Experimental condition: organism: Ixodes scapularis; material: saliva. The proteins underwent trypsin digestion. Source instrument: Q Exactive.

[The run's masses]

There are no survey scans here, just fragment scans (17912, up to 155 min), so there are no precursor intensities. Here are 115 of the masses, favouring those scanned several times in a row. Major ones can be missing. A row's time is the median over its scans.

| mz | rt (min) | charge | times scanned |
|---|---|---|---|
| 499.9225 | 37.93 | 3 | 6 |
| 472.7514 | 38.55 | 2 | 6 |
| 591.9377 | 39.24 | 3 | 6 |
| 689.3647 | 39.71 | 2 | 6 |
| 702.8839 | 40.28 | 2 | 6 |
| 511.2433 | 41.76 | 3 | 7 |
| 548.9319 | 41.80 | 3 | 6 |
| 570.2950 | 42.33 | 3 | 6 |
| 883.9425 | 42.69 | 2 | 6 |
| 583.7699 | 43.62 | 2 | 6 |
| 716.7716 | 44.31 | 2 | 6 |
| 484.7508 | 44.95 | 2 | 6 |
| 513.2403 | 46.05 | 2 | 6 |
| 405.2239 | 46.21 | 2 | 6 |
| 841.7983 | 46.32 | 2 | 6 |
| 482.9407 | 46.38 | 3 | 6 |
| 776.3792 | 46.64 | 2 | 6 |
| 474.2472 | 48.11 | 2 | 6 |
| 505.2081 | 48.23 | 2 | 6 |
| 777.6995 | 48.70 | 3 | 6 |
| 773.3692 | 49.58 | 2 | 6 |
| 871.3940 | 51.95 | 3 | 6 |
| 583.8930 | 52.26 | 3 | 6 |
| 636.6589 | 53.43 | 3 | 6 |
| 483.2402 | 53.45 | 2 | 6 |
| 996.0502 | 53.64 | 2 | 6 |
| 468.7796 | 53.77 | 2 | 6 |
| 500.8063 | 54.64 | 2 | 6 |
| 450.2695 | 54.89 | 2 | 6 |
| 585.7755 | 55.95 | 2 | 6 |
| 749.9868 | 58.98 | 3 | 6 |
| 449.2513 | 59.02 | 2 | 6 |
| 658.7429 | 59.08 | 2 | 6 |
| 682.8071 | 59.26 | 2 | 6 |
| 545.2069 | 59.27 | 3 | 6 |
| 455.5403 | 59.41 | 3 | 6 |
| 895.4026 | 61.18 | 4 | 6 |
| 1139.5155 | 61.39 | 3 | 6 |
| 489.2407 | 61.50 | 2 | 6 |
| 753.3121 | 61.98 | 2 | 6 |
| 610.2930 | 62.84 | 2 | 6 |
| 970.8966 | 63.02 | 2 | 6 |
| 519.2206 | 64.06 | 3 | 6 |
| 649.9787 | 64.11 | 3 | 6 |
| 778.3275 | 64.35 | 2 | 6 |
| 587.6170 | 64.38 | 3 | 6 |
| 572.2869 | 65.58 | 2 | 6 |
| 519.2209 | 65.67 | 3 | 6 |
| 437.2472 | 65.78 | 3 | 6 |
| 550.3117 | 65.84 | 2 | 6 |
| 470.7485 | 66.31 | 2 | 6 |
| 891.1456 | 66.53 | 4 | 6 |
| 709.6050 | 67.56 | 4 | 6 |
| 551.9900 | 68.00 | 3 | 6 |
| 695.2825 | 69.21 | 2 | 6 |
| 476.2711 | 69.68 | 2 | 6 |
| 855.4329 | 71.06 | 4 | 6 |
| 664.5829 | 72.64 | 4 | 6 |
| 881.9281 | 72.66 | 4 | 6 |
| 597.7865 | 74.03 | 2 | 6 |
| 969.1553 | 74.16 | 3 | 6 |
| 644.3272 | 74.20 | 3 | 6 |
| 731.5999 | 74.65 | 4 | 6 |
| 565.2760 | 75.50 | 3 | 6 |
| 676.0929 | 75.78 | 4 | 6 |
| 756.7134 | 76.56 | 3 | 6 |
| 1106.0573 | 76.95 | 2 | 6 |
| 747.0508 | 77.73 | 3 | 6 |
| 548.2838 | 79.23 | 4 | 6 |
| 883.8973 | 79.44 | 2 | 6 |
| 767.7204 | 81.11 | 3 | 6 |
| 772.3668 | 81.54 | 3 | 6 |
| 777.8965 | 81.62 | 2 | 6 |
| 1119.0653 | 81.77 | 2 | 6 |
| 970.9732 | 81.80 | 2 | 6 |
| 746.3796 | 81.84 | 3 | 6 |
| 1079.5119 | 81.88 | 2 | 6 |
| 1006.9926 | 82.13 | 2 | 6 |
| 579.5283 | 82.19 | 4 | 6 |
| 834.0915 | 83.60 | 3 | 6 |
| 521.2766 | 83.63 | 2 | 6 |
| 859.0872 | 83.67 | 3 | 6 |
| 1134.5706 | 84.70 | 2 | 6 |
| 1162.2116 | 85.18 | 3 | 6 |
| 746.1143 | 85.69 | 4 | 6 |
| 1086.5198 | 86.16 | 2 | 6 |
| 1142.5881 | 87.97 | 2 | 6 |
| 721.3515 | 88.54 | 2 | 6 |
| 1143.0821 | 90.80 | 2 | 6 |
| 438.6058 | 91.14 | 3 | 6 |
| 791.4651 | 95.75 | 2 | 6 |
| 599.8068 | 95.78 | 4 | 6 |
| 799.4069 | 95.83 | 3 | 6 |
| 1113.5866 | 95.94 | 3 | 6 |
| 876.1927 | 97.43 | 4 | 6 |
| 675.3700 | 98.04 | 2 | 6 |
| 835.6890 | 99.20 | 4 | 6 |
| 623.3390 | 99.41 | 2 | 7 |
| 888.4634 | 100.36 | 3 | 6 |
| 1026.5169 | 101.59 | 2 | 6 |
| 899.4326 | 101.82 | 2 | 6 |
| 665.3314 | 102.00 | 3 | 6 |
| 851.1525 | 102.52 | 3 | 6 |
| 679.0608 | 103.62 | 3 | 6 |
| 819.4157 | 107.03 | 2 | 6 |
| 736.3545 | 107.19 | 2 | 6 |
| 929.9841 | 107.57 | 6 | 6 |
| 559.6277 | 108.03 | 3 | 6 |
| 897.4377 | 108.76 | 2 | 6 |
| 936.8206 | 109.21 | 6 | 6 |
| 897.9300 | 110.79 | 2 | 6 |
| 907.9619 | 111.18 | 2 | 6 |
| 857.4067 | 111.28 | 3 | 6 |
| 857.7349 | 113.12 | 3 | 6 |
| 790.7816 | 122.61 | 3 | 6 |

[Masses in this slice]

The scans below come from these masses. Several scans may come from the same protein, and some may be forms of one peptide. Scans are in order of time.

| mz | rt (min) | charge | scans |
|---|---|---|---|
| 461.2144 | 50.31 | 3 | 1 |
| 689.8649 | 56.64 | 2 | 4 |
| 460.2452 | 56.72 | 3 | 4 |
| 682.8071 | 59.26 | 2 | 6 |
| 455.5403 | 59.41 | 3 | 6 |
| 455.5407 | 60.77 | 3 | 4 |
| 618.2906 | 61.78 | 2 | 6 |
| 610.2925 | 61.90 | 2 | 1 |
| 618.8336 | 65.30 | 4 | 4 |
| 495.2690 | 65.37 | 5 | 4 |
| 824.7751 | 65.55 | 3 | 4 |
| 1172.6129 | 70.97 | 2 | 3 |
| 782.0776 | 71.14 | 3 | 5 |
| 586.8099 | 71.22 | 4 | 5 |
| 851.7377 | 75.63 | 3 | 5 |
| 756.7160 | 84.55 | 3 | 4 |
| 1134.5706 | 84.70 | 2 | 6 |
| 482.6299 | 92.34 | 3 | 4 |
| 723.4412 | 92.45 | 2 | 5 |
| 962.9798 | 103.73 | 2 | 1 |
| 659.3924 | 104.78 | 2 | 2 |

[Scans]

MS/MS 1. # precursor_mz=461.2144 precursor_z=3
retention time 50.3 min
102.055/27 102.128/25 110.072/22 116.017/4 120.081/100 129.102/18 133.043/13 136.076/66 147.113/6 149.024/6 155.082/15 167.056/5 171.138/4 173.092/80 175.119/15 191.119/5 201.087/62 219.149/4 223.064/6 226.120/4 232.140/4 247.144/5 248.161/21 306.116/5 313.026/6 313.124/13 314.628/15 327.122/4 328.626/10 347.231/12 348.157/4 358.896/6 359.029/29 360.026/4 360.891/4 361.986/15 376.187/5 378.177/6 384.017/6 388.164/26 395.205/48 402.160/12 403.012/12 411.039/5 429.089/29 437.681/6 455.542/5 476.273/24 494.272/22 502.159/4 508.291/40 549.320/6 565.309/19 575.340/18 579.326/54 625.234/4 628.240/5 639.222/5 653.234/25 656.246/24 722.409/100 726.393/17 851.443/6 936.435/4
Assignments: 175.119 is y1 +R | 232.140 is y2 +G | 395.205 is y3 +Y | 508.291 is y4 +I | 579.326 is y5 +A | 726.393 is y6 +F | 656.246 is b5 | 328.626 is b5²⁺ | 402.160 is b6²⁺ +F | 437.681 is b7²⁺ +A | 378.177 is y3-NH3 | 502.159 is b4-NH3 | 639.222 is b5-NH3 | 133.043 is a1 | 455.542 is parent-NH3³⁺ | 110.072 is immonium H | 120.081 is immonium F | 136.076 is immonium Y
Best match: C[+57.0215]DKDHFAIYGR, 0.99
From: Hemelipoglycoprotein, putative (IscW_ISCW021709, B7Q406)

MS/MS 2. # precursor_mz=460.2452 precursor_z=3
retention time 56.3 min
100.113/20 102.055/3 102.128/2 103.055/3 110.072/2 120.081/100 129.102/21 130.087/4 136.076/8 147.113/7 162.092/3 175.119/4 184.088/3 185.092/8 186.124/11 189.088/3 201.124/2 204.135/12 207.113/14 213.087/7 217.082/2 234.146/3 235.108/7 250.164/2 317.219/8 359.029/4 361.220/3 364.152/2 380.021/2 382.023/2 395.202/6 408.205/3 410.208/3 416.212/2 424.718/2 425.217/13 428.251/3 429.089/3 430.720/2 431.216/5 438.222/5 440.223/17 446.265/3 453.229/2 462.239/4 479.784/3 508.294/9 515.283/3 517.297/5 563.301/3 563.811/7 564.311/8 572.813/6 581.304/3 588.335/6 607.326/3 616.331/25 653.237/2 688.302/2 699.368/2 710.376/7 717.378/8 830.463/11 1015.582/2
Assignments: 147.113 is y1 +K | 204.135 is y2 +G | 317.219 is y3 +L | 446.265 is y4 +E | 517.297 is y5 +A | 588.335 is y6 +A | 717.378 is y7 +E | 830.463 is y8 +L | 479.784 is y9²⁺ +K | 1015.582 is y10 +G | 508.294 is y10²⁺ | 572.813 is y11²⁺ +E | 616.331 is y12²⁺ +S | 235.108 is b2 +FS | 364.152 is b3 +E | 129.102 is y1-H2O | 130.087 is y1-NH3 | 186.124 is y2-H2O | 428.251 is y4-H2O | 699.368 is y7-H2O | 563.811 is y11-H2O²⁺ | 607.326 is y12-H2O²⁺ | 207.113 is a2 | 189.088 is int. SE-CO | 217.082 is int. SE | 102.055 is immonium E | 120.081 is immonium F | 564.311 is y11-H2O²⁺ isotope
Best match: FSEGKLEAAELGK, 0.99
From: Hemelipoglycoprotein, putative (IscW_ISCW021709, B7Q406)

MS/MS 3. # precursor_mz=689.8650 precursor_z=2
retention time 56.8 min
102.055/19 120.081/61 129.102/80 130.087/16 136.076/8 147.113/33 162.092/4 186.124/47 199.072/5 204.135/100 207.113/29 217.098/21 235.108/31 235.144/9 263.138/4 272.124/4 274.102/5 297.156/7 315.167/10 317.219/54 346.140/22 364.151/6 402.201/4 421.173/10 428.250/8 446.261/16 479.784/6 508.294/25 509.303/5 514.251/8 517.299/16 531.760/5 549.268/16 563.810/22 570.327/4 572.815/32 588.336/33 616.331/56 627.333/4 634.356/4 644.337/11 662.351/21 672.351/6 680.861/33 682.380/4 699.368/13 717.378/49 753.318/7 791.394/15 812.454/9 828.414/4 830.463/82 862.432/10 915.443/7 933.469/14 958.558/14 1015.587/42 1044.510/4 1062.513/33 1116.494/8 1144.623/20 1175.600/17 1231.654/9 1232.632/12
Same neutral mass as scan 2, at another charge and at about the same time. The peaks in common include that scan's y6, y7, y8, y9²⁺, y10, y10²⁺, y11²⁺ and y12²⁺.
Assignments: 147.113 is y1 +K | 204.135 is y2 +G | 317.219 is y3 +L | 446.261 is y4 +E | 517.299 is y5 +A | 588.336 is y6 +A | 717.378 is y7 +E | 830.463 is y8 +L | 958.558 is y9 +K | 479.784 is y9²⁺ | 1015.587 is y10 +G | 508.294 is y10²⁺ | 1144.623 is y11 +E | 572.815 is y11²⁺ | 1231.654 is y12 +S | 616.331 is y12²⁺ | 235.108 is b2 +FS | 364.151 is b3 +E | 421.173 is b4 +G | 549.268 is b5 +K | 662.351 is b6 +L | 791.394 is b7 +E | 862.432 is b8 +A | 933.469 is b9 +A | 1062.513 is b10 +E | 531.760 is b10²⁺ | 1175.600 is b11 +L | 129.102 is y1-H2O | 130.087 is y1-NH3 | 186.124 is y2-H2O | 428.250 is y4-H2O | 570.327 is y6-H2O | 699.368 is y7-H2O | 812.454 is y8-H2O | 563.810 is y11-H2O²⁺ | 217.098 is b2-H2O | 346.140 is b3-H2O | 644.337 is b6-H2O | 1044.510 is b10-H2O | 207.113 is a2 | 634.356 is a6 | 680.861 is parent-H2O²⁺ | 272.124 is int. EAA | 274.102 is int. SEG | 297.156 is int. EGK-H2O | 315.167 is int. EGK | 402.201 is int. SEGK | 102.055 is immonium E | 120.081 is immonium F
Best match: FSEGKLEAAELGK, 0.99
From: Hemelipoglycoprotein, putative (IscW_ISCW021709, B7Q406)

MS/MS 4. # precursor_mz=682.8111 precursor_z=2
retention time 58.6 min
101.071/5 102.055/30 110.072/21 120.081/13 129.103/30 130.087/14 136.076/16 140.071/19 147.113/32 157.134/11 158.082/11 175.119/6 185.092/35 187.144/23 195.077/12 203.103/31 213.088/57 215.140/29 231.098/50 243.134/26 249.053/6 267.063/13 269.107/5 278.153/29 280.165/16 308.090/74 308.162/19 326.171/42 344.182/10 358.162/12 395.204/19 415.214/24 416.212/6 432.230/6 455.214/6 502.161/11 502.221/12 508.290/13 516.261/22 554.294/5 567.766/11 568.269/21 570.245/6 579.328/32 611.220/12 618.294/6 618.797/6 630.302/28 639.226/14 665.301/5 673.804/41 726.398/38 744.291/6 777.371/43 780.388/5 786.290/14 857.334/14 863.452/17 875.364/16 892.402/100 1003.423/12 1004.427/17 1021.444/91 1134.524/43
Assignments: 175.119 is y1 +R | 395.204 is y3 +YG | 508.290 is y4 +I | 579.328 is y5 +A | 726.398 is y6 +F | 863.452 is y7 +H | 432.230 is y7²⁺ | 502.161 is b4 | 639.226 is b5 +H | 786.290 is b6 +F | 857.334 is b7 +A | 673.804 is parent-H2O²⁺ | 110.072 is immonium H | 120.081 is immonium F | 136.076 is immonium Y
Best match: C[+39.9949]DKDHFAIYGR, 0.35
From: Hemelipoglycoprotein, putative (IscW_ISCW021709, B7Q406), if the peptide is right

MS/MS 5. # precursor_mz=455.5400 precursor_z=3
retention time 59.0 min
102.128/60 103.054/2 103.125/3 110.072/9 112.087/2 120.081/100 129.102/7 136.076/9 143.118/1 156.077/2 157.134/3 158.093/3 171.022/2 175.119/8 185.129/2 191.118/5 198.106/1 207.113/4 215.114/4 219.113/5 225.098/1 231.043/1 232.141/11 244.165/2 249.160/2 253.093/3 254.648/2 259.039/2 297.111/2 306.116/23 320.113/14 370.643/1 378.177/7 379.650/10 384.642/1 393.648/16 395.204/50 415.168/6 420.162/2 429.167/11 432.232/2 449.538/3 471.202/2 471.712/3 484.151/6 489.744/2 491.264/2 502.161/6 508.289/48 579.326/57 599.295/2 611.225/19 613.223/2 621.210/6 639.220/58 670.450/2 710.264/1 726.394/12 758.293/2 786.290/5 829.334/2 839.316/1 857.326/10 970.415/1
Against scan 1, this peptide measures about 17.02 Da lighter. Shared peaks include scan 1's y1, y2, y3, y4, y5 and y6. Shifted by that mass, divided by the ion's charge: that scan's b5 to 639.220, b5²⁺ to 320.113, b6²⁺ to 393.648, b7²⁺ to 429.167.
Assignments: 175.119 is y1 +R | 232.141 is y2 +G | 395.204 is y3 +Y | 198.106 is y3²⁺ | 508.289 is y4 +I | 254.648 is y4²⁺ | 579.326 is y5 +A | 726.394 is y6 +F | 432.232 is y7²⁺ +H | 489.744 is y8²⁺ +D | 259.039 is b2 +C[+39.9949]D | 502.161 is b4 +KD | 639.220 is b5 +H | 320.113 is b5²⁺ | 786.290 is b6 +F | 393.648 is b6²⁺ | 857.326 is b7 +A | 429.167 is b7²⁺ | 970.415 is b8 +I | 158.093 is y1-NH3 | 215.114 is y2-NH3 | 378.177 is y3-NH3 | 491.264 is y4-NH3 | 484.151 is b4-H2O | 621.210 is b5-H2O | 384.642 is b6-H2O²⁺ | 839.316 is b7-H2O | 420.162 is b7-H2O²⁺ | 231.043 is a2 | 611.225 is a5 | 758.293 is a6 | 829.334 is a7 | 449.538 is parent-H2O³⁺ | 157.134 is int. AI-CO | 185.129 is int. AI | 191.118 is int. FA-CO | 219.113 is int. FA | 225.098 is int. DH-CO | 253.093 is int. DH | 471.202 is int. DHFA | 110.072 is immonium H | 112.087 is immonium R-NH3 | 120.081 is immonium F | 136.076 is immonium Y
Best match: C[+39.9949]DKDHFAIYGR, 0.75
From: Hemelipoglycoprotein, putative (IscW_ISCW021709, B7Q406), if the peptide is right

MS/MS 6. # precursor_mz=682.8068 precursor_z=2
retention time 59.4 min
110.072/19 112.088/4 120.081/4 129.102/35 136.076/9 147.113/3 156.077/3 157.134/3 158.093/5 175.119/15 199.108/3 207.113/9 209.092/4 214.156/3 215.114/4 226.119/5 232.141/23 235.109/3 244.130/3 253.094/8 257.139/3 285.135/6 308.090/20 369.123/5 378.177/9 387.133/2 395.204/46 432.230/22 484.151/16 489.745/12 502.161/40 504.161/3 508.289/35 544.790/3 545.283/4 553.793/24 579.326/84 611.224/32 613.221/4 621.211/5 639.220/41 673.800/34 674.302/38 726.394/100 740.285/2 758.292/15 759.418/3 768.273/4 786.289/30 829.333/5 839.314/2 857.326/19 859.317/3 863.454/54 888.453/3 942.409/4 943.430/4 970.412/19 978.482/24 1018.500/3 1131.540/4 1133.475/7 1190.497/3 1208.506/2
Relative to scan 1, the neutral mass is about 17.02 Da lighter. The peaks in common include that scan's y1, y2, y3, y4, y5 and y6. Shifted by that mass: scan 1's b5 to 639.220.
Assignments: 175.119 is y1 +R | 232.141 is y2 +G | 395.204 is y3 +Y | 508.289 is y4 +I | 579.326 is y5 +A | 726.394 is y6 +F | 863.454 is y7 +H | 432.230 is y7²⁺ | 978.482 is y8 +D | 489.745 is y8²⁺ | 553.793 is y9²⁺ +K | 387.133 is b3 +C[+39.9949]DK | 502.161 is b4 +D | 639.220 is b5 +H | 786.289 is b6 +F | 857.326 is b7 +A | 970.412 is b8 +I | 1133.475 is b9 +Y | 1190.497 is b10 +G | 158.093 is y1-NH3 | 215.114 is y2-NH3 | 378.177 is y3-NH3 | 544.790 is y9-H2O²⁺ | 545.283 is y9-NH3²⁺ | 369.123 is b3-H2O | 484.151 is b4-H2O | 621.211 is b5-H2O | 768.273 is b6-H2O | 839.314 is b7-H2O | 611.224 is a5 | 758.292 is a6 | 829.333 is a7 | 942.409 is a8 | 673.800 is parent-H2O²⁺ | 244.130 is int. DK | 253.094 is int. DH | 257.139 is int. HF-CO | 285.135 is int. HF | 110.072 is immonium H | 112.088 is immonium R-NH3 | 120.081 is immonium F | 136.076 is immonium Y | 674.302 is parent-H2O²⁺ isotope
Best match: C[+39.9949]DKDHFAIYGR, 0.75
From: Hemelipoglycoprotein, putative (IscW_ISCW021709, B7Q406), if the peptide is right

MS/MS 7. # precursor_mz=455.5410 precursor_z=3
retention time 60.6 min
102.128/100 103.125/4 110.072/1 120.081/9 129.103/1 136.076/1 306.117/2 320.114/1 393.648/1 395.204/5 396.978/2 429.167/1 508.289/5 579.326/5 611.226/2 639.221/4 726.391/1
Assignments: 395.204 is y3 +YGR | 508.289 is y4 +I | 579.326 is y5 +A | 726.391 is y6 +F | 639.221 is b5 | 320.114 is b5²⁺ | 393.648 is b6²⁺ +F | 429.167 is b7²⁺ +A | 611.226 is a5 | 110.072 is immonium H | 120.081 is immonium F | 136.076 is immonium Y
Best match: C[+39.9949]DKDHFAIYGR, 0.35
From: Hemelipoglycoprotein, putative (IscW_ISCW021709, B7Q406), if the peptide is right

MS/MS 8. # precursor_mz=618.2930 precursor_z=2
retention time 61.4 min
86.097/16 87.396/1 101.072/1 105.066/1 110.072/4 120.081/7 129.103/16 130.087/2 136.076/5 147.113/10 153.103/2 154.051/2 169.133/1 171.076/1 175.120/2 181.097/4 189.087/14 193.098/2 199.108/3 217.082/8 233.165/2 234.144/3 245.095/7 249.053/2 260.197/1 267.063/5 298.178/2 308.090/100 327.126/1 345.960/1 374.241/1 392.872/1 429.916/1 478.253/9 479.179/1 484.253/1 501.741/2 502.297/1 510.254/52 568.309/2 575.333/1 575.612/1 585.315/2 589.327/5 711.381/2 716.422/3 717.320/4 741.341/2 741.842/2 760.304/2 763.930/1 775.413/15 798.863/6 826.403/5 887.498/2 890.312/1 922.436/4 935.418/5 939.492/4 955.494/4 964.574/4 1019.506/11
Assignments: 147.113 is y1 +K | 260.197 is y2 +I | 374.241 is y3 +N | 502.297 is y4 +Q | 589.327 is y5 +S | 775.413 is y6 +W | 922.436 is y7 +M[+15.9949] | 1019.506 is y8 +P | 510.254 is y8²⁺ | 217.082 is b2 +SE | 129.103 is y1-H2O | 130.087 is y1-NH3 | 478.253 is y8-CH4SO²⁺ | 501.741 is y8-NH3²⁺ | 189.087 is a2 | 86.097 is immonium L/I | 101.072 is immonium Q
Best match: SEPM[+15.9949]WSQNIK, 0.99
From: Hemelipoglycoprotein, putative (IscW_ISCW021709, B7Q406)

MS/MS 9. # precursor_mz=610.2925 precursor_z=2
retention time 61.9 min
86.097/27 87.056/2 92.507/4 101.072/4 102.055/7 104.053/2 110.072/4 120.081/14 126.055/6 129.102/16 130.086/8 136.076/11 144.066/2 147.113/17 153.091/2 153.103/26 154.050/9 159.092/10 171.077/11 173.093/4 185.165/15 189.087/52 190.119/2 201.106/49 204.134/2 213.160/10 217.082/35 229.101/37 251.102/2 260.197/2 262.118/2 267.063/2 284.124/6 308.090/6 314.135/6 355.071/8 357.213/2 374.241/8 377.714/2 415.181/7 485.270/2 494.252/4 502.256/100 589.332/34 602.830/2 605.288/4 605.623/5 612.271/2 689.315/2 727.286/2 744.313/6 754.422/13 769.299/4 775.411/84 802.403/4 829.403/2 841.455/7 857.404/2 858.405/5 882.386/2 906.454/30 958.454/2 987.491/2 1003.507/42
Relative to scan 8, this peptide measures about 16.00 Da lighter. The peaks in common include that scan's b2, y1, y2, y3, y5 and y6. Moved by the same mass, divided by the ion's charge: scan 8's y7 to 906.454, y8 to 1003.507, y8²⁺ to 502.256.
Assignments: 147.113 is y1 +K | 260.197 is y2 +I | 374.241 is y3 +N | 589.332 is y5 +SQ | 775.411 is y6 +W | 906.454 is y7 +M | 1003.507 is y8 +P | 502.256 is y8²⁺ | 217.082 is b2 +SE | 314.135 is b3 +P | 129.102 is y1-H2O | 130.086 is y1-NH3 | 357.213 is y3-NH3 | 485.270 is y4-NH3 | 189.087 is a2 | 201.106 is int. PM-CO | 229.101 is int. PM | 415.181 is int. PMW | 744.313 is int. PMWSQN | 86.097 is immonium L/I | 87.056 is immonium N | 101.072 is immonium Q | 102.055 is immonium E | 104.053 is immonium M | 159.092 is immonium W
Best match: SEPMWSQNIK, 0.99
From: Hemelipoglycoprotein, putative (IscW_ISCW021709, B7Q406)

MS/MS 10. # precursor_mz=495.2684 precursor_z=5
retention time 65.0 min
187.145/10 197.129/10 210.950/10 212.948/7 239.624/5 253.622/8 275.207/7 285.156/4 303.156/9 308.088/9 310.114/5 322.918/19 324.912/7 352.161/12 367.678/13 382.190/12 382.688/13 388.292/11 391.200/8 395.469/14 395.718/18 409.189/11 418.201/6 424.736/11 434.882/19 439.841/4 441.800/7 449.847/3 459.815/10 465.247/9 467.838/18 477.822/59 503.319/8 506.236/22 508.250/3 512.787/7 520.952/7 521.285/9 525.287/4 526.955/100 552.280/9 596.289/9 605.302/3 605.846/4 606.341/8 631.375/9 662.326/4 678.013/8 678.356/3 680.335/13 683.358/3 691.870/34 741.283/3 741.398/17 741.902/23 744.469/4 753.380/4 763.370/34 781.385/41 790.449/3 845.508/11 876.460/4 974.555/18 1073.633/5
Assignments: 275.207 is y2 +KK | 388.292 is y3 +L | 503.319 is y4 +D | 631.375 is y5 +Q | 744.469 is y6 +L | 845.508 is y7 +T | 974.555 is y8 +E | 1073.633 is y9 +V | 605.846 is y10²⁺ +H | 691.870 is y12²⁺ +GD | 741.398 is y13²⁺ +V | 526.955 is y14³⁺ +P | 352.161 is b3 +VDH | 465.247 is b4 +L | 552.280 is b5 +S | 680.335 is b6 +Q | 781.385 is b7 +T | 391.200 is b7²⁺ | 683.358 is y12-NH3²⁺ | 662.326 is b6-H2O | 763.370 is b7-H2O | 382.190 is b7-H2O²⁺ | 382.688 is b7-NH3²⁺ | 876.460 is b8-H2O | 197.129 is int. PV | 310.114 is int. GDH | 506.236 is int. PVGDH | 605.302 is int. PVGDHV | 741.902 is y13²⁺ isotope
Best match: VDHLSQTLPVGDHVETLQDLKK, 0.99
From: Hemelipoglycoprotein, putative (IscW_ISCW021709, B7Q406)

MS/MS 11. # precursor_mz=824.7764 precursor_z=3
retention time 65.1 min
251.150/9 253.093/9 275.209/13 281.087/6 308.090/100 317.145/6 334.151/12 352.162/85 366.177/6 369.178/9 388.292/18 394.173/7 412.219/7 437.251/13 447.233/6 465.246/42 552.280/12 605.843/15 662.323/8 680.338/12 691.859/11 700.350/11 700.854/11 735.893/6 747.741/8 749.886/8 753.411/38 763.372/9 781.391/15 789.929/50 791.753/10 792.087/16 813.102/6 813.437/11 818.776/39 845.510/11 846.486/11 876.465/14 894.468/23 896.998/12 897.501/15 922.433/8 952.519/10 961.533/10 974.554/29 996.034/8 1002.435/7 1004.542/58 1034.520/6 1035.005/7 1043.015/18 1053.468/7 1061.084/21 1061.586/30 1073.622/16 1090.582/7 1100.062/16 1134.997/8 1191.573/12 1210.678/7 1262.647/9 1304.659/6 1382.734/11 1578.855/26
The same neutral mass as scan 10, in a different charge state and at about the same time. The peaks in common include that scan's b6, b7, y2, y3, y7, y8, y9 and y10²⁺.
Assignments: 275.209 is y2 +KK | 388.292 is y3 +L | 845.510 is y7 | 974.554 is y8 +E | 1073.622 is y9 +V | 1210.678 is y10 +H | 605.843 is y10²⁺ | 1382.734 is y12 +GD | 1578.855 is y14 +PV | 789.929 is y14²⁺ | 896.998 is y16²⁺ +TL | 1004.542 is y18²⁺ +SQ | 1061.084 is y19²⁺ +L | 753.411 is y20³⁺ +H | 791.753 is y21³⁺ +D | 352.162 is b3 +VDH | 465.246 is b4 +L | 552.280 is b5 +S | 680.338 is b6 +Q | 781.391 is b7 +T | 894.468 is b8 +L | 1090.582 is b10 +PV | 1262.647 is b12 +GD | 700.350 is b13²⁺ +H | 749.886 is b14²⁺ +V | 1043.015 is b19²⁺ | 952.519 is y17-NH3²⁺ | 996.034 is y18-NH3²⁺ | 334.151 is b3-H2O | 447.233 is b4-H2O | 662.323 is b6-H2O | 763.372 is b7-H2O | 876.465 is b8-H2O | 437.251 is a4 | 818.776 is parent-H2O³⁺ | 251.150 is int. HL | 253.093 is int. DH | 317.145 is int. SQT | 366.177 is int. DHL | 369.178 is int. PVGD | 700.854 is b13²⁺ isotope | 792.087 is y21³⁺ isotope | 897.501 is y16²⁺ isotope | 1061.586 is y19²⁺ isotope
Best match: VDHLSQTLPVGDHVETLQDLKK, 0.99
From: Hemelipoglycoprotein, putative (IscW_ISCW021709, B7Q406)

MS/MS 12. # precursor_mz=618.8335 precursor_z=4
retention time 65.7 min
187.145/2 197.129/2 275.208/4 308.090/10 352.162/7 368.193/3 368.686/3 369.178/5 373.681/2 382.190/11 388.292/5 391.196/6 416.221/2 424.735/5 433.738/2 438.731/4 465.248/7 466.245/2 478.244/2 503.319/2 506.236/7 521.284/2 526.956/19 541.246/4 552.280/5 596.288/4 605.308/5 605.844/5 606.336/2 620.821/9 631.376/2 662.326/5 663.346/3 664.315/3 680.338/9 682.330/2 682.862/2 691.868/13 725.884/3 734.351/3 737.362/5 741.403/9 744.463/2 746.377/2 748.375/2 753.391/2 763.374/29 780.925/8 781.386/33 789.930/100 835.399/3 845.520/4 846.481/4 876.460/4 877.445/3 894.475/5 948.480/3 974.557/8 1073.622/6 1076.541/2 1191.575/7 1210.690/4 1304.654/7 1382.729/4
Same neutral mass as scan 10, in a different charge state. The peaks in common include that scan's y5, y6, y8, y9, y10²⁺, y12²⁺, y13²⁺ and y14³⁺.
Assignments: 275.208 is y2 +KK | 388.292 is y3 +L | 503.319 is y4 +D | 631.376 is y5 +Q | 744.463 is y6 +L | 974.557 is y8 +ET | 1073.622 is y9 +V | 1210.690 is y10 +H | 605.844 is y10²⁺ | 1382.729 is y12 +GD | 691.868 is y12²⁺ | 741.403 is y13²⁺ +V | 789.930 is y14²⁺ +P | 526.956 is y14³⁺ | 352.162 is b3 +VDH | 465.248 is b4 +L | 552.280 is b5 +S | 680.338 is b6 +Q | 781.386 is b7 +T | 391.196 is b7²⁺ | 894.475 is b8 +L | 682.862 is y12-H2O²⁺ | 780.925 is y14-H2O²⁺ | 662.326 is b6-H2O | 763.374 is b7-H2O | 382.190 is b7-H2O²⁺ | 876.460 is b8-H2O | 877.445 is b8-NH3 | 438.731 is b8-H2O²⁺ | 753.391 is a7 | 197.129 is int. PV | 369.178 is int. PVGD | 466.245 is int. HLSQ | 506.236 is int. PVGDH | 605.308 is int. PVGDHV
Best match: VDHLSQTLPVGDHVETLQDLKK, 0.99
From: Hemelipoglycoprotein, putative (IscW_ISCW021709, B7Q406)

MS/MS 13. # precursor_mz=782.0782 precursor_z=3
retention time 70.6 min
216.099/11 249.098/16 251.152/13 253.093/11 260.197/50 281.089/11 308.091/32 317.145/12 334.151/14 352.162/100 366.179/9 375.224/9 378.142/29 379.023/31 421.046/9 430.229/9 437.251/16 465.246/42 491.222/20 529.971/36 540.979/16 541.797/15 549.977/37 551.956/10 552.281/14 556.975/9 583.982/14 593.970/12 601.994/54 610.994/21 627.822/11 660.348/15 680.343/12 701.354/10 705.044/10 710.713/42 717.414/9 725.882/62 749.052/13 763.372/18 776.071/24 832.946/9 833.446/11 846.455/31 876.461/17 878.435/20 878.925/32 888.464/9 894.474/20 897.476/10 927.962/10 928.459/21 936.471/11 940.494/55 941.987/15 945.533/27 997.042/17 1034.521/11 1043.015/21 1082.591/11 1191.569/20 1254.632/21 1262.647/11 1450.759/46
Compared with scan 12, the neutral mass is about 128.09 Da lighter. Shared peaks include scan 12's b3, b4, b5, b6 and b8. Moved by the same mass: that scan's y3 to 260.197 (y2 here), y4 to 375.224 (y3 here), y8 to 846.455 (y7 here), y9 to 945.533 (y8 here), y10 to 1082.591 (y9 here).
Assignments: 260.197 is y2 +LK | 375.224 is y3 +D | 717.414 is y6 +TLQ | 846.455 is y7 +E | 945.533 is y8 +V | 1082.591 is y9 +H | 541.797 is y9²⁺ | 1254.632 is y11 +GD | 627.822 is y11²⁺ | 1450.759 is y13 +PV | 725.882 is y13²⁺ | 832.946 is y15²⁺ +TL | 940.494 is y17²⁺ +SQ | 997.042 is y18²⁺ +L | 710.713 is y19³⁺ +H | 749.052 is y20³⁺ +D | 352.162 is b3 +VDH | 465.246 is b4 +L | 552.281 is b5 +S | 680.343 is b6 +Q | 894.474 is b8 +TL | 1262.647 is b12 | 1043.015 is b19²⁺ | 888.464 is y16-NH3²⁺ | 334.151 is b3-H2O | 763.372 is b7-H2O | 876.461 is b8-H2O | 1034.521 is b19-NH3²⁺ | 437.251 is a4 | 776.071 is parent-H2O³⁺ | 216.099 is int. SQ | 251.152 is int. HL | 253.093 is int. DH | 317.145 is int. SQT | 366.179 is int. DHL | 430.229 is int. LSQT | 833.446 is y15²⁺ isotope
Best match: VDHLSQTLPVGDHVETLQDLK, 0.99
From: Hemelipoglycoprotein, putative (IscW_ISCW021709, B7Q406)

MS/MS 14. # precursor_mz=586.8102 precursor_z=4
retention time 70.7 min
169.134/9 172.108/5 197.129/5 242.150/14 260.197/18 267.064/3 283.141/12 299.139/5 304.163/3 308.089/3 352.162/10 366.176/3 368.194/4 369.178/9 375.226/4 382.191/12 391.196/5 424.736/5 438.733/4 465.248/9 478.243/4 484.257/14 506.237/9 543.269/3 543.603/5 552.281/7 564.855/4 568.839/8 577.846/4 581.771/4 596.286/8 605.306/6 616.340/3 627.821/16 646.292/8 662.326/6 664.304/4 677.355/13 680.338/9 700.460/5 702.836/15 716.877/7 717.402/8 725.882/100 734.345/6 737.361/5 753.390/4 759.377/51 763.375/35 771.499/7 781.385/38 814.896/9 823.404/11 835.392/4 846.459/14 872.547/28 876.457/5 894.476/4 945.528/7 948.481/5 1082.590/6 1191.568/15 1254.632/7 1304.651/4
Same neutral mass as scan 13, in a different charge state and at about the same time. The peaks in common include scan 13's y2, y3, y7, y8, y9, y11, y11²⁺ and y13²⁺.
Assignments: 260.197 is y2 +LK | 375.226 is y3 +D | 846.459 is y7 | 945.528 is y8 +V | 1082.590 is y9 +H | 1254.632 is y11 +GD | 627.821 is y11²⁺ | 677.355 is y12²⁺ +V | 725.882 is y13²⁺ +P | 484.257 is y13³⁺ | 352.162 is b3 +VDH | 465.248 is b4 +L | 552.281 is b5 +S | 680.338 is b6 +Q | 781.385 is b7 +T | 391.196 is b7²⁺ | 894.476 is b8 +L | 716.877 is y13-H2O²⁺ | 662.326 is b6-H2O | 763.375 is b7-H2O | 382.191 is b7-H2O²⁺ | 876.457 is b8-H2O | 438.733 is b8-H2O²⁺ | 753.390 is a7 | 169.134 is int. PV-CO | 197.129 is int. PV | 242.150 is int. LQ | 366.176 is int. DHL | 369.178 is int. PVGD | 506.237 is int. PVGDH | 605.306 is int. PVGDHV
Best match: VDHLSQTLPVGDHVETLQDLK, 0.99
From: Hemelipoglycoprotein, putative (IscW_ISCW021709, B7Q406)

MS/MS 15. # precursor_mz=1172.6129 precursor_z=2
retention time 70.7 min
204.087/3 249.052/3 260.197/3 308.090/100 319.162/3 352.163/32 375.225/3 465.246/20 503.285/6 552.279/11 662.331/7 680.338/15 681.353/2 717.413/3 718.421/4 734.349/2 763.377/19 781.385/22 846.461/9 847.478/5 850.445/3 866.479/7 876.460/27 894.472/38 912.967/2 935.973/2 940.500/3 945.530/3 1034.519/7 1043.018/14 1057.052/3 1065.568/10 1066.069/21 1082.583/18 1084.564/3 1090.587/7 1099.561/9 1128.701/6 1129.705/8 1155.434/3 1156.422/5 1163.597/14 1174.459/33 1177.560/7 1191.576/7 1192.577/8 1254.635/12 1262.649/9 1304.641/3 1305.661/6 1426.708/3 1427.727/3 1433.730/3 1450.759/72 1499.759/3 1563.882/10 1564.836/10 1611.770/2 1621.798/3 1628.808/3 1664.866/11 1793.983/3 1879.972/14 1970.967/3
The same neutral mass as scan 14, in a different charge state and at about the same time. Recurring here: scan 14's b7, b8, y2, y3, y7, y8, y9 and y11.
Assignments: 260.197 is y2 +LK | 375.225 is y3 +D | 503.285 is y4 +Q | 717.413 is y6 +TL | 846.461 is y7 +E | 945.530 is y8 +V | 1082.583 is y9 +H | 1254.635 is y11 +GD | 1450.759 is y13 +PV | 1879.972 is y17 | 940.500 is y17²⁺ | 1065.568 is y19²⁺ +HL | 352.163 is b3 +VDH | 465.246 is b4 +L | 552.279 is b5 +S | 680.338 is b6 +Q | 781.385 is b7 +T | 894.472 is b8 +L | 1090.587 is b10 +PV | 1262.649 is b12 +GD | 1043.018 is b19²⁺ | 1099.561 is b20²⁺ +L | 1433.730 is y13-NH3 | 1057.052 is y19-NH3²⁺ | 662.331 is b6-H2O | 763.377 is b7-H2O | 876.460 is b8-H2O | 912.967 is b17-NH3²⁺ | 1034.519 is b19-NH3²⁺ | 866.479 is a8 | 1163.597 is parent-H2O²⁺ | 1066.069 is y19²⁺ isotope
Best match: VDHLSQTLPVGDHVETLQDLK, 0.99
From: Hemelipoglycoprotein, putative (IscW_ISCW021709, B7Q406)

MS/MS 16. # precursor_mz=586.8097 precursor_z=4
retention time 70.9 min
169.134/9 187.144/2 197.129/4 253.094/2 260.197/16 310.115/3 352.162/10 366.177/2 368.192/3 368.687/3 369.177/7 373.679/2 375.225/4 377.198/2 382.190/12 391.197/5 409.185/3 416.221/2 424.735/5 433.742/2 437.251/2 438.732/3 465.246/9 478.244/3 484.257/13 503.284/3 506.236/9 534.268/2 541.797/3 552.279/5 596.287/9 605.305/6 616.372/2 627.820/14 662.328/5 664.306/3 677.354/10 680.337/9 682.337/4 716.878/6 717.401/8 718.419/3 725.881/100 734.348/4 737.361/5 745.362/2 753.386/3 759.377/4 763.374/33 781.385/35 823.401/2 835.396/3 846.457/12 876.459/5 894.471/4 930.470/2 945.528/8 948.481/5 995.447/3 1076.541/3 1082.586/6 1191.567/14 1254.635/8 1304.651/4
Same neutral mass as scan 15, in a different charge state and at about the same time. Shared peaks include scan 15's b8, y2, y3, y4, y7, y8, y9 and y11.
Assignments: 260.197 is y2 +LK | 375.225 is y3 +D | 503.284 is y4 +Q | 616.372 is y5 +L | 846.457 is y7 +ET | 945.528 is y8 +V | 1082.586 is y9 +H | 541.797 is y9²⁺ | 1254.635 is y11 +GD | 627.820 is y11²⁺ | 677.354 is y12²⁺ +V | 725.881 is y13²⁺ +P | 484.257 is y13³⁺ | 352.162 is b3 +VDH | 465.246 is b4 +L | 552.279 is b5 +S | 680.337 is b6 +Q | 781.385 is b7 +T | 391.197 is b7²⁺ | 894.471 is b8 +L | 716.878 is y13-H2O²⁺ | 534.268 is b5-H2O | 662.328 is b6-H2O | 763.374 is b7-H2O | 382.190 is b7-H2O²⁺ | 876.459 is b8-H2O | 438.732 is b8-H2O²⁺ | 437.251 is a4 | 753.386 is a7 | 169.134 is int. PV-CO | 197.129 is int. PV | 253.094 is int. DH | 310.115 is int. GDH | 366.177 is int. DHL | 369.177 is int. PVGD | 409.185 is int. VGDH | 506.236 is int. PVGDH | 605.305 is int. PVGDHV
Best match: VDHLSQTLPVGDHVETLQDLK, 0.99
From: Hemelipoglycoprotein, putative (IscW_ISCW021709, B7Q406)

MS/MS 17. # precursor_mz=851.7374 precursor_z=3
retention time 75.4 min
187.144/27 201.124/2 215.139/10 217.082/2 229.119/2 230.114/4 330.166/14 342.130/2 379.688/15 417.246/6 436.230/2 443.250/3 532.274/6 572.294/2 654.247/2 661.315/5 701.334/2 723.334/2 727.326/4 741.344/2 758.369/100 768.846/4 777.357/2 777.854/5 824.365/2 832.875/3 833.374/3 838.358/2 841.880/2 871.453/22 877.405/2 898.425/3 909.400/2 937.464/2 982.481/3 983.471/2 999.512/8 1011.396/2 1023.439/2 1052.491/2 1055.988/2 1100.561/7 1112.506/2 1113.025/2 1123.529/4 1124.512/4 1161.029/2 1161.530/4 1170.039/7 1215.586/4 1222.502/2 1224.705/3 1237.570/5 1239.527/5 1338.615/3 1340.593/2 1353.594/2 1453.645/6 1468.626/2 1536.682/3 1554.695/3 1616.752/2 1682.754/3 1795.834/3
Assignments: 417.246 is y3 +LER | 532.274 is y4 +D | 661.315 is y5 +E | 758.369 is y6 +P | 379.688 is y6²⁺ | 871.453 is y7 +L | 436.230 is y7²⁺ | 999.512 is y8 +Q | 1100.561 is y9 +T | 1215.586 is y10 +D | 1616.752 is y14 | 877.405 is y15²⁺ +H | 1055.988 is y18²⁺ +EEV | 1170.039 is y20²⁺ +DL | 215.139 is b2 +TL | 330.166 is b3 +D | 443.250 is b4 +L | 572.294 is b5 +E | 701.334 is b6 +E | 937.464 is b8 +VH | 1052.491 is b9 +D | 1123.529 is b10 +A | 1237.570 is b11 +N | 1338.615 is b12 +T | 1453.645 is b13 +D | 727.326 is b13²⁺ | 1554.695 is b14 +T | 777.854 is b14²⁺ | 1682.754 is b15 +Q | 841.880 is b15²⁺ | 1795.834 is b16 +L | 898.425 is b16²⁺ | 741.344 is y6-NH3 | 982.481 is y8-NH3 | 1161.029 is y20-H2O²⁺ | 1161.530 is y20-NH3²⁺ | 1536.682 is b14-H2O | 768.846 is b14-H2O²⁺ | 832.875 is b15-H2O²⁺ | 833.374 is b15-NH3²⁺ | 187.144 is a2 | 201.124 is int. LD-CO | 217.082 is int. TD | 229.119 is int. LD | 230.114 is int. TQ | 342.130 is int. PED
Best match: TLDLEEVHDANTDTQLPEDLER, 0.99
From: Hemelipoglycoprotein, putative (IscW_ISCW021709, B7Q406)

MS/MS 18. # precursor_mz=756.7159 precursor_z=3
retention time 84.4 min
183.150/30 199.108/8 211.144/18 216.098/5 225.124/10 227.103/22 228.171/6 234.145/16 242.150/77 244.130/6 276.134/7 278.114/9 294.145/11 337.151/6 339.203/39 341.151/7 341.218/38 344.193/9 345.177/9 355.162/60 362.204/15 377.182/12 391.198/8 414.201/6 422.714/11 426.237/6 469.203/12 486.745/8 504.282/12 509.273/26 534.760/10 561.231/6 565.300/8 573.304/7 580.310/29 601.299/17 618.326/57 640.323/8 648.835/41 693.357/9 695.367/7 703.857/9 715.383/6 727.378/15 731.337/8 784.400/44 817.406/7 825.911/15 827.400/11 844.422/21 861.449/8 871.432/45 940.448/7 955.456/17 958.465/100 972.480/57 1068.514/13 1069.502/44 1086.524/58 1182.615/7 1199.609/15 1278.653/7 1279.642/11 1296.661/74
Assignments: 234.145 is y2 +SK | 362.204 is y3 +Q | 509.273 is y4 +F | 580.310 is y5 +A | 727.378 is y6 +F | 784.400 is y7 +G | 871.432 is y8 +S | 958.465 is y9 +S | 1086.524 is y10 +Q | 1199.609 is y11 +L | 1296.661 is y12 +P | 648.835 is y12²⁺ | 825.911 is y15²⁺ +PEQ | 242.150 is b2 +LQ | 341.218 is b3 +V | 504.282 is b4 +Y | 618.326 is b5 +N | 715.383 is b6 +P | 844.422 is b7 +E | 972.480 is b8 +Q | 1182.615 is b10 +PL | 344.193 is y3-H2O | 345.177 is y3-NH3 | 940.448 is y9-H2O | 1068.514 is y10-H2O | 1069.502 is y10-NH3 | 534.760 is y10-H2O²⁺ | 1278.653 is y12-H2O | 1279.642 is y12-NH3 | 640.323 is y12-NH3²⁺ | 703.857 is y13-H2O²⁺ | 817.406 is y15-NH3²⁺ | 225.124 is b2-NH3 | 601.299 is b5-NH3 | 827.400 is b7-NH3 | 955.456 is b8-NH3 | 183.150 is int. PL-CO | 199.108 is int. PE-CO | 211.144 is int. PL | 216.098 is int. QS | 227.103 is int. PE | 276.134 is int. FQ | 278.114 is int. YN | 337.151 is int. PEQ-H2O | 339.203 is int. QPL | 355.162 is int. PEQ | 377.182 is int. VYN | 391.198 is int. QVY | 426.237 is int. PLQS | 469.203 is int. NPEQ | 565.300 is int. PEQPL | 693.357 is int. PEQPLQ
Best match: LQVYNPEQPLQSSGFAFQSK, 0.99
From: Hemelipoglycoprotein, putative (IscW_ISCW021709, B7Q406)

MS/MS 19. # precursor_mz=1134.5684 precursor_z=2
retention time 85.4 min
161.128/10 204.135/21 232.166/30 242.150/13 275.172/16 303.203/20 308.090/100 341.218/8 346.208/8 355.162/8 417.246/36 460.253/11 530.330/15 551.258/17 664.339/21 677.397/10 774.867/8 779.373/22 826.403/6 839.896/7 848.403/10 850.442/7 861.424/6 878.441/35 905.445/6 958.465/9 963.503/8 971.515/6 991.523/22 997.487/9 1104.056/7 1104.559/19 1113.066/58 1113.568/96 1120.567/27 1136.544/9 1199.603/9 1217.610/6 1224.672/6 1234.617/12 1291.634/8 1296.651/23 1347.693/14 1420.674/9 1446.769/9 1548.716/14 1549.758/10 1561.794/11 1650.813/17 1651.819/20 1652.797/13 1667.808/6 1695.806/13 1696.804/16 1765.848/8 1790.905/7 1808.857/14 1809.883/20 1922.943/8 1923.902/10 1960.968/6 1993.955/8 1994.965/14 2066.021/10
The same neutral mass as scan 18, in a different charge state. The peaks in common include that scan's b2, b3, y9, y11 and y12.
Assignments: 958.465 is y9 | 1199.603 is y11 +LQ | 1296.651 is y12 +P | 1650.813 is y15 +PEQ | 242.150 is b2 +LQ | 341.218 is b3 +V | 826.403 is b7-H2O | 1651.819 is y15 isotope
Best match: LQVYNPEQPLQSSGFAFQSK, 0.90
From: Hemelipoglycoprotein, putative (IscW_ISCW021709, B7Q406)

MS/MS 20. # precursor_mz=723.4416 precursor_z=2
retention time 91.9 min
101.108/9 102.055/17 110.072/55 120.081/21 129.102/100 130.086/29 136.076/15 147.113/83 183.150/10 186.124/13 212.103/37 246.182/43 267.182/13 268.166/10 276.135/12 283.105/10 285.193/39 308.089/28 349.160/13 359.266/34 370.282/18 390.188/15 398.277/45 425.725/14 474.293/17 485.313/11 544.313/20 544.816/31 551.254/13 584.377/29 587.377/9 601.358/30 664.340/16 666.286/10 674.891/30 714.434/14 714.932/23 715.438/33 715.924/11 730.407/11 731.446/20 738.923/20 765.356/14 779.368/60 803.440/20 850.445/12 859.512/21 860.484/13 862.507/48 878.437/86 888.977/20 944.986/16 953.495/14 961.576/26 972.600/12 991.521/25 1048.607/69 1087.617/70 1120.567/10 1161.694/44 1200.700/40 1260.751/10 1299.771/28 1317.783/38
Assignments: 147.113 is y1 +K | 246.182 is y2 +V | 359.266 is y3 +L | 474.293 is y4 +D | 587.377 is y5 +L | 715.438 is y6 +Q | 862.507 is y7 +F | 961.576 is y8 +V | 1048.607 is y9 +S | 1161.694 is y10 +L | 1260.751 is y11 +V | 1317.783 is y12 +G | 186.124 is b2 +KG | 285.193 is b3 +V | 398.277 is b4 +L | 485.313 is b5 +S | 584.377 is b6 +V | 731.446 is b7 +F | 859.512 is b8 +Q | 972.600 is b9 +L | 1087.617 is b10 +D | 544.313 is b10²⁺ | 1200.700 is b11 +L | 1299.771 is b12 +V | 129.102 is y1-H2O | 130.086 is y1-NH3 | 267.182 is b3-H2O | 268.166 is b3-NH3 | 101.108 is a1 | 370.282 is a4 | 714.434 is parent-H2O²⁺ | 714.932 is parent-NH3²⁺ | 276.135 is int. FQ | 120.081 is immonium F
Best match: KGVLSVFQLDLVK, 0.99
From: Hemelipoglycoprotein, putative (IscW_ISCW021709, B7Q406)

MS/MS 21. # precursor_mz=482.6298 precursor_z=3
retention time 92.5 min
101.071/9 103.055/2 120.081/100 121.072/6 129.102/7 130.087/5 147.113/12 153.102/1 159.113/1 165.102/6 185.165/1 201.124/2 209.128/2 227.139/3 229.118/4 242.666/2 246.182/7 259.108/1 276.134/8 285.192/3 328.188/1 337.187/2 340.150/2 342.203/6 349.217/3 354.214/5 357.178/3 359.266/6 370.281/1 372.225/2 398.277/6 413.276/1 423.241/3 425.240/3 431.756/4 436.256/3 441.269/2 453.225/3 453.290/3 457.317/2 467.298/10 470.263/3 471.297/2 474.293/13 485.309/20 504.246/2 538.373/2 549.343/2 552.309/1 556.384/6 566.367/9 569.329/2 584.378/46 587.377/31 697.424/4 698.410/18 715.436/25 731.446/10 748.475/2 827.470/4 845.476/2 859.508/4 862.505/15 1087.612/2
Same neutral mass as scan 20, at another charge. The peaks in common include scan 20's b10, y1, y2, y3, y4, y5, y6 and y7.
Assignments: 147.113 is y1 +K | 246.182 is y2 +V | 359.266 is y3 +L | 474.293 is y4 +D | 587.377 is y5 +L | 715.436 is y6 +Q | 862.505 is y7 +F | 431.756 is y7²⁺ | 285.192 is b3 +KGV | 398.277 is b4 +L | 485.309 is b5 +S | 584.378 is b6 +V | 731.446 is b7 +F | 859.508 is b8 +Q | 1087.612 is b10 +LD | 129.102 is y1-H2O | 130.087 is y1-NH3 | 697.424 is y6-H2O | 698.410 is y6-NH3 | 349.217 is y6-H2O²⁺ | 845.476 is y7-NH3 | 423.241 is y7-NH3²⁺ | 467.298 is b5-H2O | 566.367 is b6-H2O | 370.281 is a4 | 457.317 is a5 | 556.384 is a6 | 201.124 is int. LS | 229.118 is int. LD | 276.134 is int. FQ | 328.188 is int. DLV | 342.203 is int. LDL | 357.178 is int. QLD | 441.269 is int. LDLV | 470.263 is int. QLDL | 504.246 is int. FQLD | 101.071 is immonium Q | 120.081 is immonium F
Best match: KGVLSVFQLDLVK, 0.99
From: Hemelipoglycoprotein, putative (IscW_ISCW021709, B7Q406)

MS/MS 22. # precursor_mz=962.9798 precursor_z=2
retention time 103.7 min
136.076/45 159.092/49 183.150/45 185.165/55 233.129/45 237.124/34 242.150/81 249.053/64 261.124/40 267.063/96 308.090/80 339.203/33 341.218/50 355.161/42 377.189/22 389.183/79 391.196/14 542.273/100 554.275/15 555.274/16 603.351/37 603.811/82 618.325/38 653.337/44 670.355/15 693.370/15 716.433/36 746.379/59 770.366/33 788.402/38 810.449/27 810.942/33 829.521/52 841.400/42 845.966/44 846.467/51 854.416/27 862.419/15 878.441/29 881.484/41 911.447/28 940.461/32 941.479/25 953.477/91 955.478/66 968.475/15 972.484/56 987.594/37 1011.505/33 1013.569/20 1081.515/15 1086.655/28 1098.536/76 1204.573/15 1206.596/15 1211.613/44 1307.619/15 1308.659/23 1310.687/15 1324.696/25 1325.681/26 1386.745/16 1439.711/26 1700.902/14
Relative to scan 19, this peptide measures about 343.18 Da lighter. The peaks in common include that scan's b2 and b3. Shifted by that mass: that scan's y12 to 953.477 (y9 here), y15 to 1307.619 (y12 here).
Assignments: 237.124 is y2 +AF | 953.477 is y9 | 1081.515 is y10 +Q | 1307.619 is y12 +PE | 242.150 is b2 +LQ | 341.218 is b3 +V | 618.325 is b5 +YN | 972.484 is b8 +PEQ | 1310.687 is b11 +PLQ | 136.076 is immonium Y
Best match: LQVYNPEQPLQSSGFAF, 0.85
From: Hemelipoglycoprotein, putative (IscW_ISCW021709, B7Q406)

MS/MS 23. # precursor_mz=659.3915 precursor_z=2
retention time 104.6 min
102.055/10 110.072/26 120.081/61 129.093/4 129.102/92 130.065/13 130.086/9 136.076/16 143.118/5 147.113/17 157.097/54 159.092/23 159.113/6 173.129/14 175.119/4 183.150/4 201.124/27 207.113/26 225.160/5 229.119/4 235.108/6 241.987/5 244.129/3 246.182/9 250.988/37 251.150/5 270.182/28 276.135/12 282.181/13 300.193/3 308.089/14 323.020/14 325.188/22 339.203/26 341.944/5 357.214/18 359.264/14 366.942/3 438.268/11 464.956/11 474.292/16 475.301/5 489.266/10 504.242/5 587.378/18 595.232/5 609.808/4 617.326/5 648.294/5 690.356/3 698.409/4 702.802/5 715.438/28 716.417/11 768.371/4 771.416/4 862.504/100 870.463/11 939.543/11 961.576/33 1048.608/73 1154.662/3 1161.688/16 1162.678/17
Compared with scan 21, this peptide measures about 128.10 Da lighter. Shared peaks include scan 21's y1, y2, y3, y4, y5, y6 and y7. Moved by the same mass: that scan's b3 to 157.097 (b2 here), b4 to 270.182 (b3 here), b5 to 357.214 (b4 here).
Assignments: 147.113 is y1 +K | 246.182 is y2 +V | 359.264 is y3 +L | 474.292 is y4 +D | 587.378 is y5 +L | 715.438 is y6 +Q | 862.504 is y7 +F | 961.576 is y8 +V | 1048.608 is y9 +S | 1161.688 is y10 +L | 157.097 is b2 +GV | 270.182 is b3 +L | 357.214 is b4 +S | 130.086 is y1-NH3 | 698.409 is y6-NH3 | 339.203 is b4-H2O | 438.268 is b5-H2O | 129.102 is a2 | 173.129 is int. LS-CO | 201.124 is int. LS | 229.119 is int. LD | 276.135 is int. FQ | 282.181 is int. VLS-H2O | 300.193 is int. VLS | 120.081 is immonium F
Best match: GVLSVFQLDLVK, 0.99
From: Hemelipoglycoprotein, putative (IscW_ISCW021709, B7Q406)

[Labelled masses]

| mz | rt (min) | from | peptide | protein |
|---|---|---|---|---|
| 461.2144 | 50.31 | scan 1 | C[+57.0215]DKDHFAIYGR | Hemelipoglycoprotein, putative (B7Q406) |
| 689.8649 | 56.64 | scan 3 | FSEGKLEAAELGK | Hemelipoglycoprotein, putative (B7Q406) |
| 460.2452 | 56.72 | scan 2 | FSEGKLEAAELGK | Hemelipoglycoprotein, putative (B7Q406) |
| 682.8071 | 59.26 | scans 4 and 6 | C[+39.9949]DKDHFAIYGR (uncertain) | Hemelipoglycoprotein, putative (B7Q406), if the peptide is right |
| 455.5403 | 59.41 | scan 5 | C[+39.9949]DKDHFAIYGR (uncertain) | Hemelipoglycoprotein, putative (B7Q406), if the peptide is right |
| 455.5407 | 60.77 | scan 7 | C[+39.9949]DKDHFAIYGR (only a guess) | Hemelipoglycoprotein, putative (B7Q406), if the peptide is right |
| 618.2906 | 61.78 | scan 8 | SEPM[+15.9949]WSQNIK | Hemelipoglycoprotein, putative (B7Q406) |
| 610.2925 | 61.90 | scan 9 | SEPMWSQNIK | Hemelipoglycoprotein, putative (B7Q406) |
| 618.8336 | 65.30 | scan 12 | VDHLSQTLPVGDHVETLQDLKK | Hemelipoglycoprotein, putative (B7Q406) |
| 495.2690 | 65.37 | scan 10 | VDHLSQTLPVGDHVETLQDLKK | Hemelipoglycoprotein, putative (B7Q406) |
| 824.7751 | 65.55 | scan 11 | VDHLSQTLPVGDHVETLQDLKK | Hemelipoglycoprotein, putative (B7Q406) |
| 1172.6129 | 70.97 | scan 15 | VDHLSQTLPVGDHVETLQDLK | Hemelipoglycoprotein, putative (B7Q406) |
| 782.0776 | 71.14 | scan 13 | VDHLSQTLPVGDHVETLQDLK | Hemelipoglycoprotein, putative (B7Q406) |
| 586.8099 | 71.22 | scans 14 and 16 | VDHLSQTLPVGDHVETLQDLK | Hemelipoglycoprotein, putative (B7Q406) |
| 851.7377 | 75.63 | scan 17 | TLDLEEVHDANTDTQLPEDLER | Hemelipoglycoprotein, putative (B7Q406) |
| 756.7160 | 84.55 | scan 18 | LQVYNPEQPLQSSGFAFQSK | Hemelipoglycoprotein, putative (B7Q406) |
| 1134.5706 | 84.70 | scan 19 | LQVYNPEQPLQSSGFAFQSK | Hemelipoglycoprotein, putative (B7Q406) |
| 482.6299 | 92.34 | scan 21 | KGVLSVFQLDLVK | Hemelipoglycoprotein, putative (B7Q406) |
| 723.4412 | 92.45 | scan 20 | KGVLSVFQLDLVK | Hemelipoglycoprotein, putative (B7Q406) |
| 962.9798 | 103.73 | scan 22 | LQVYNPEQPLQSSGFAF | Hemelipoglycoprotein, putative (B7Q406) |
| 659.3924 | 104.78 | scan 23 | GVLSVFQLDLVK | Hemelipoglycoprotein, putative (B7Q406) |

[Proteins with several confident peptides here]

- Scans 1, 2, 3, 8, 9, 10, 11, 12, 13, 14, 15, 16, 17, 18, 19, 20, 21, 22 and 23: 10 peptides of Hemelipoglycoprotein, putative (IscW_ISCW021709, B7Q406). These scans cover residues 32-51, 105-140, 186-196 and 259-302 of its 1556 residues. Scans 4, 5, 6 and 7 may belong here too.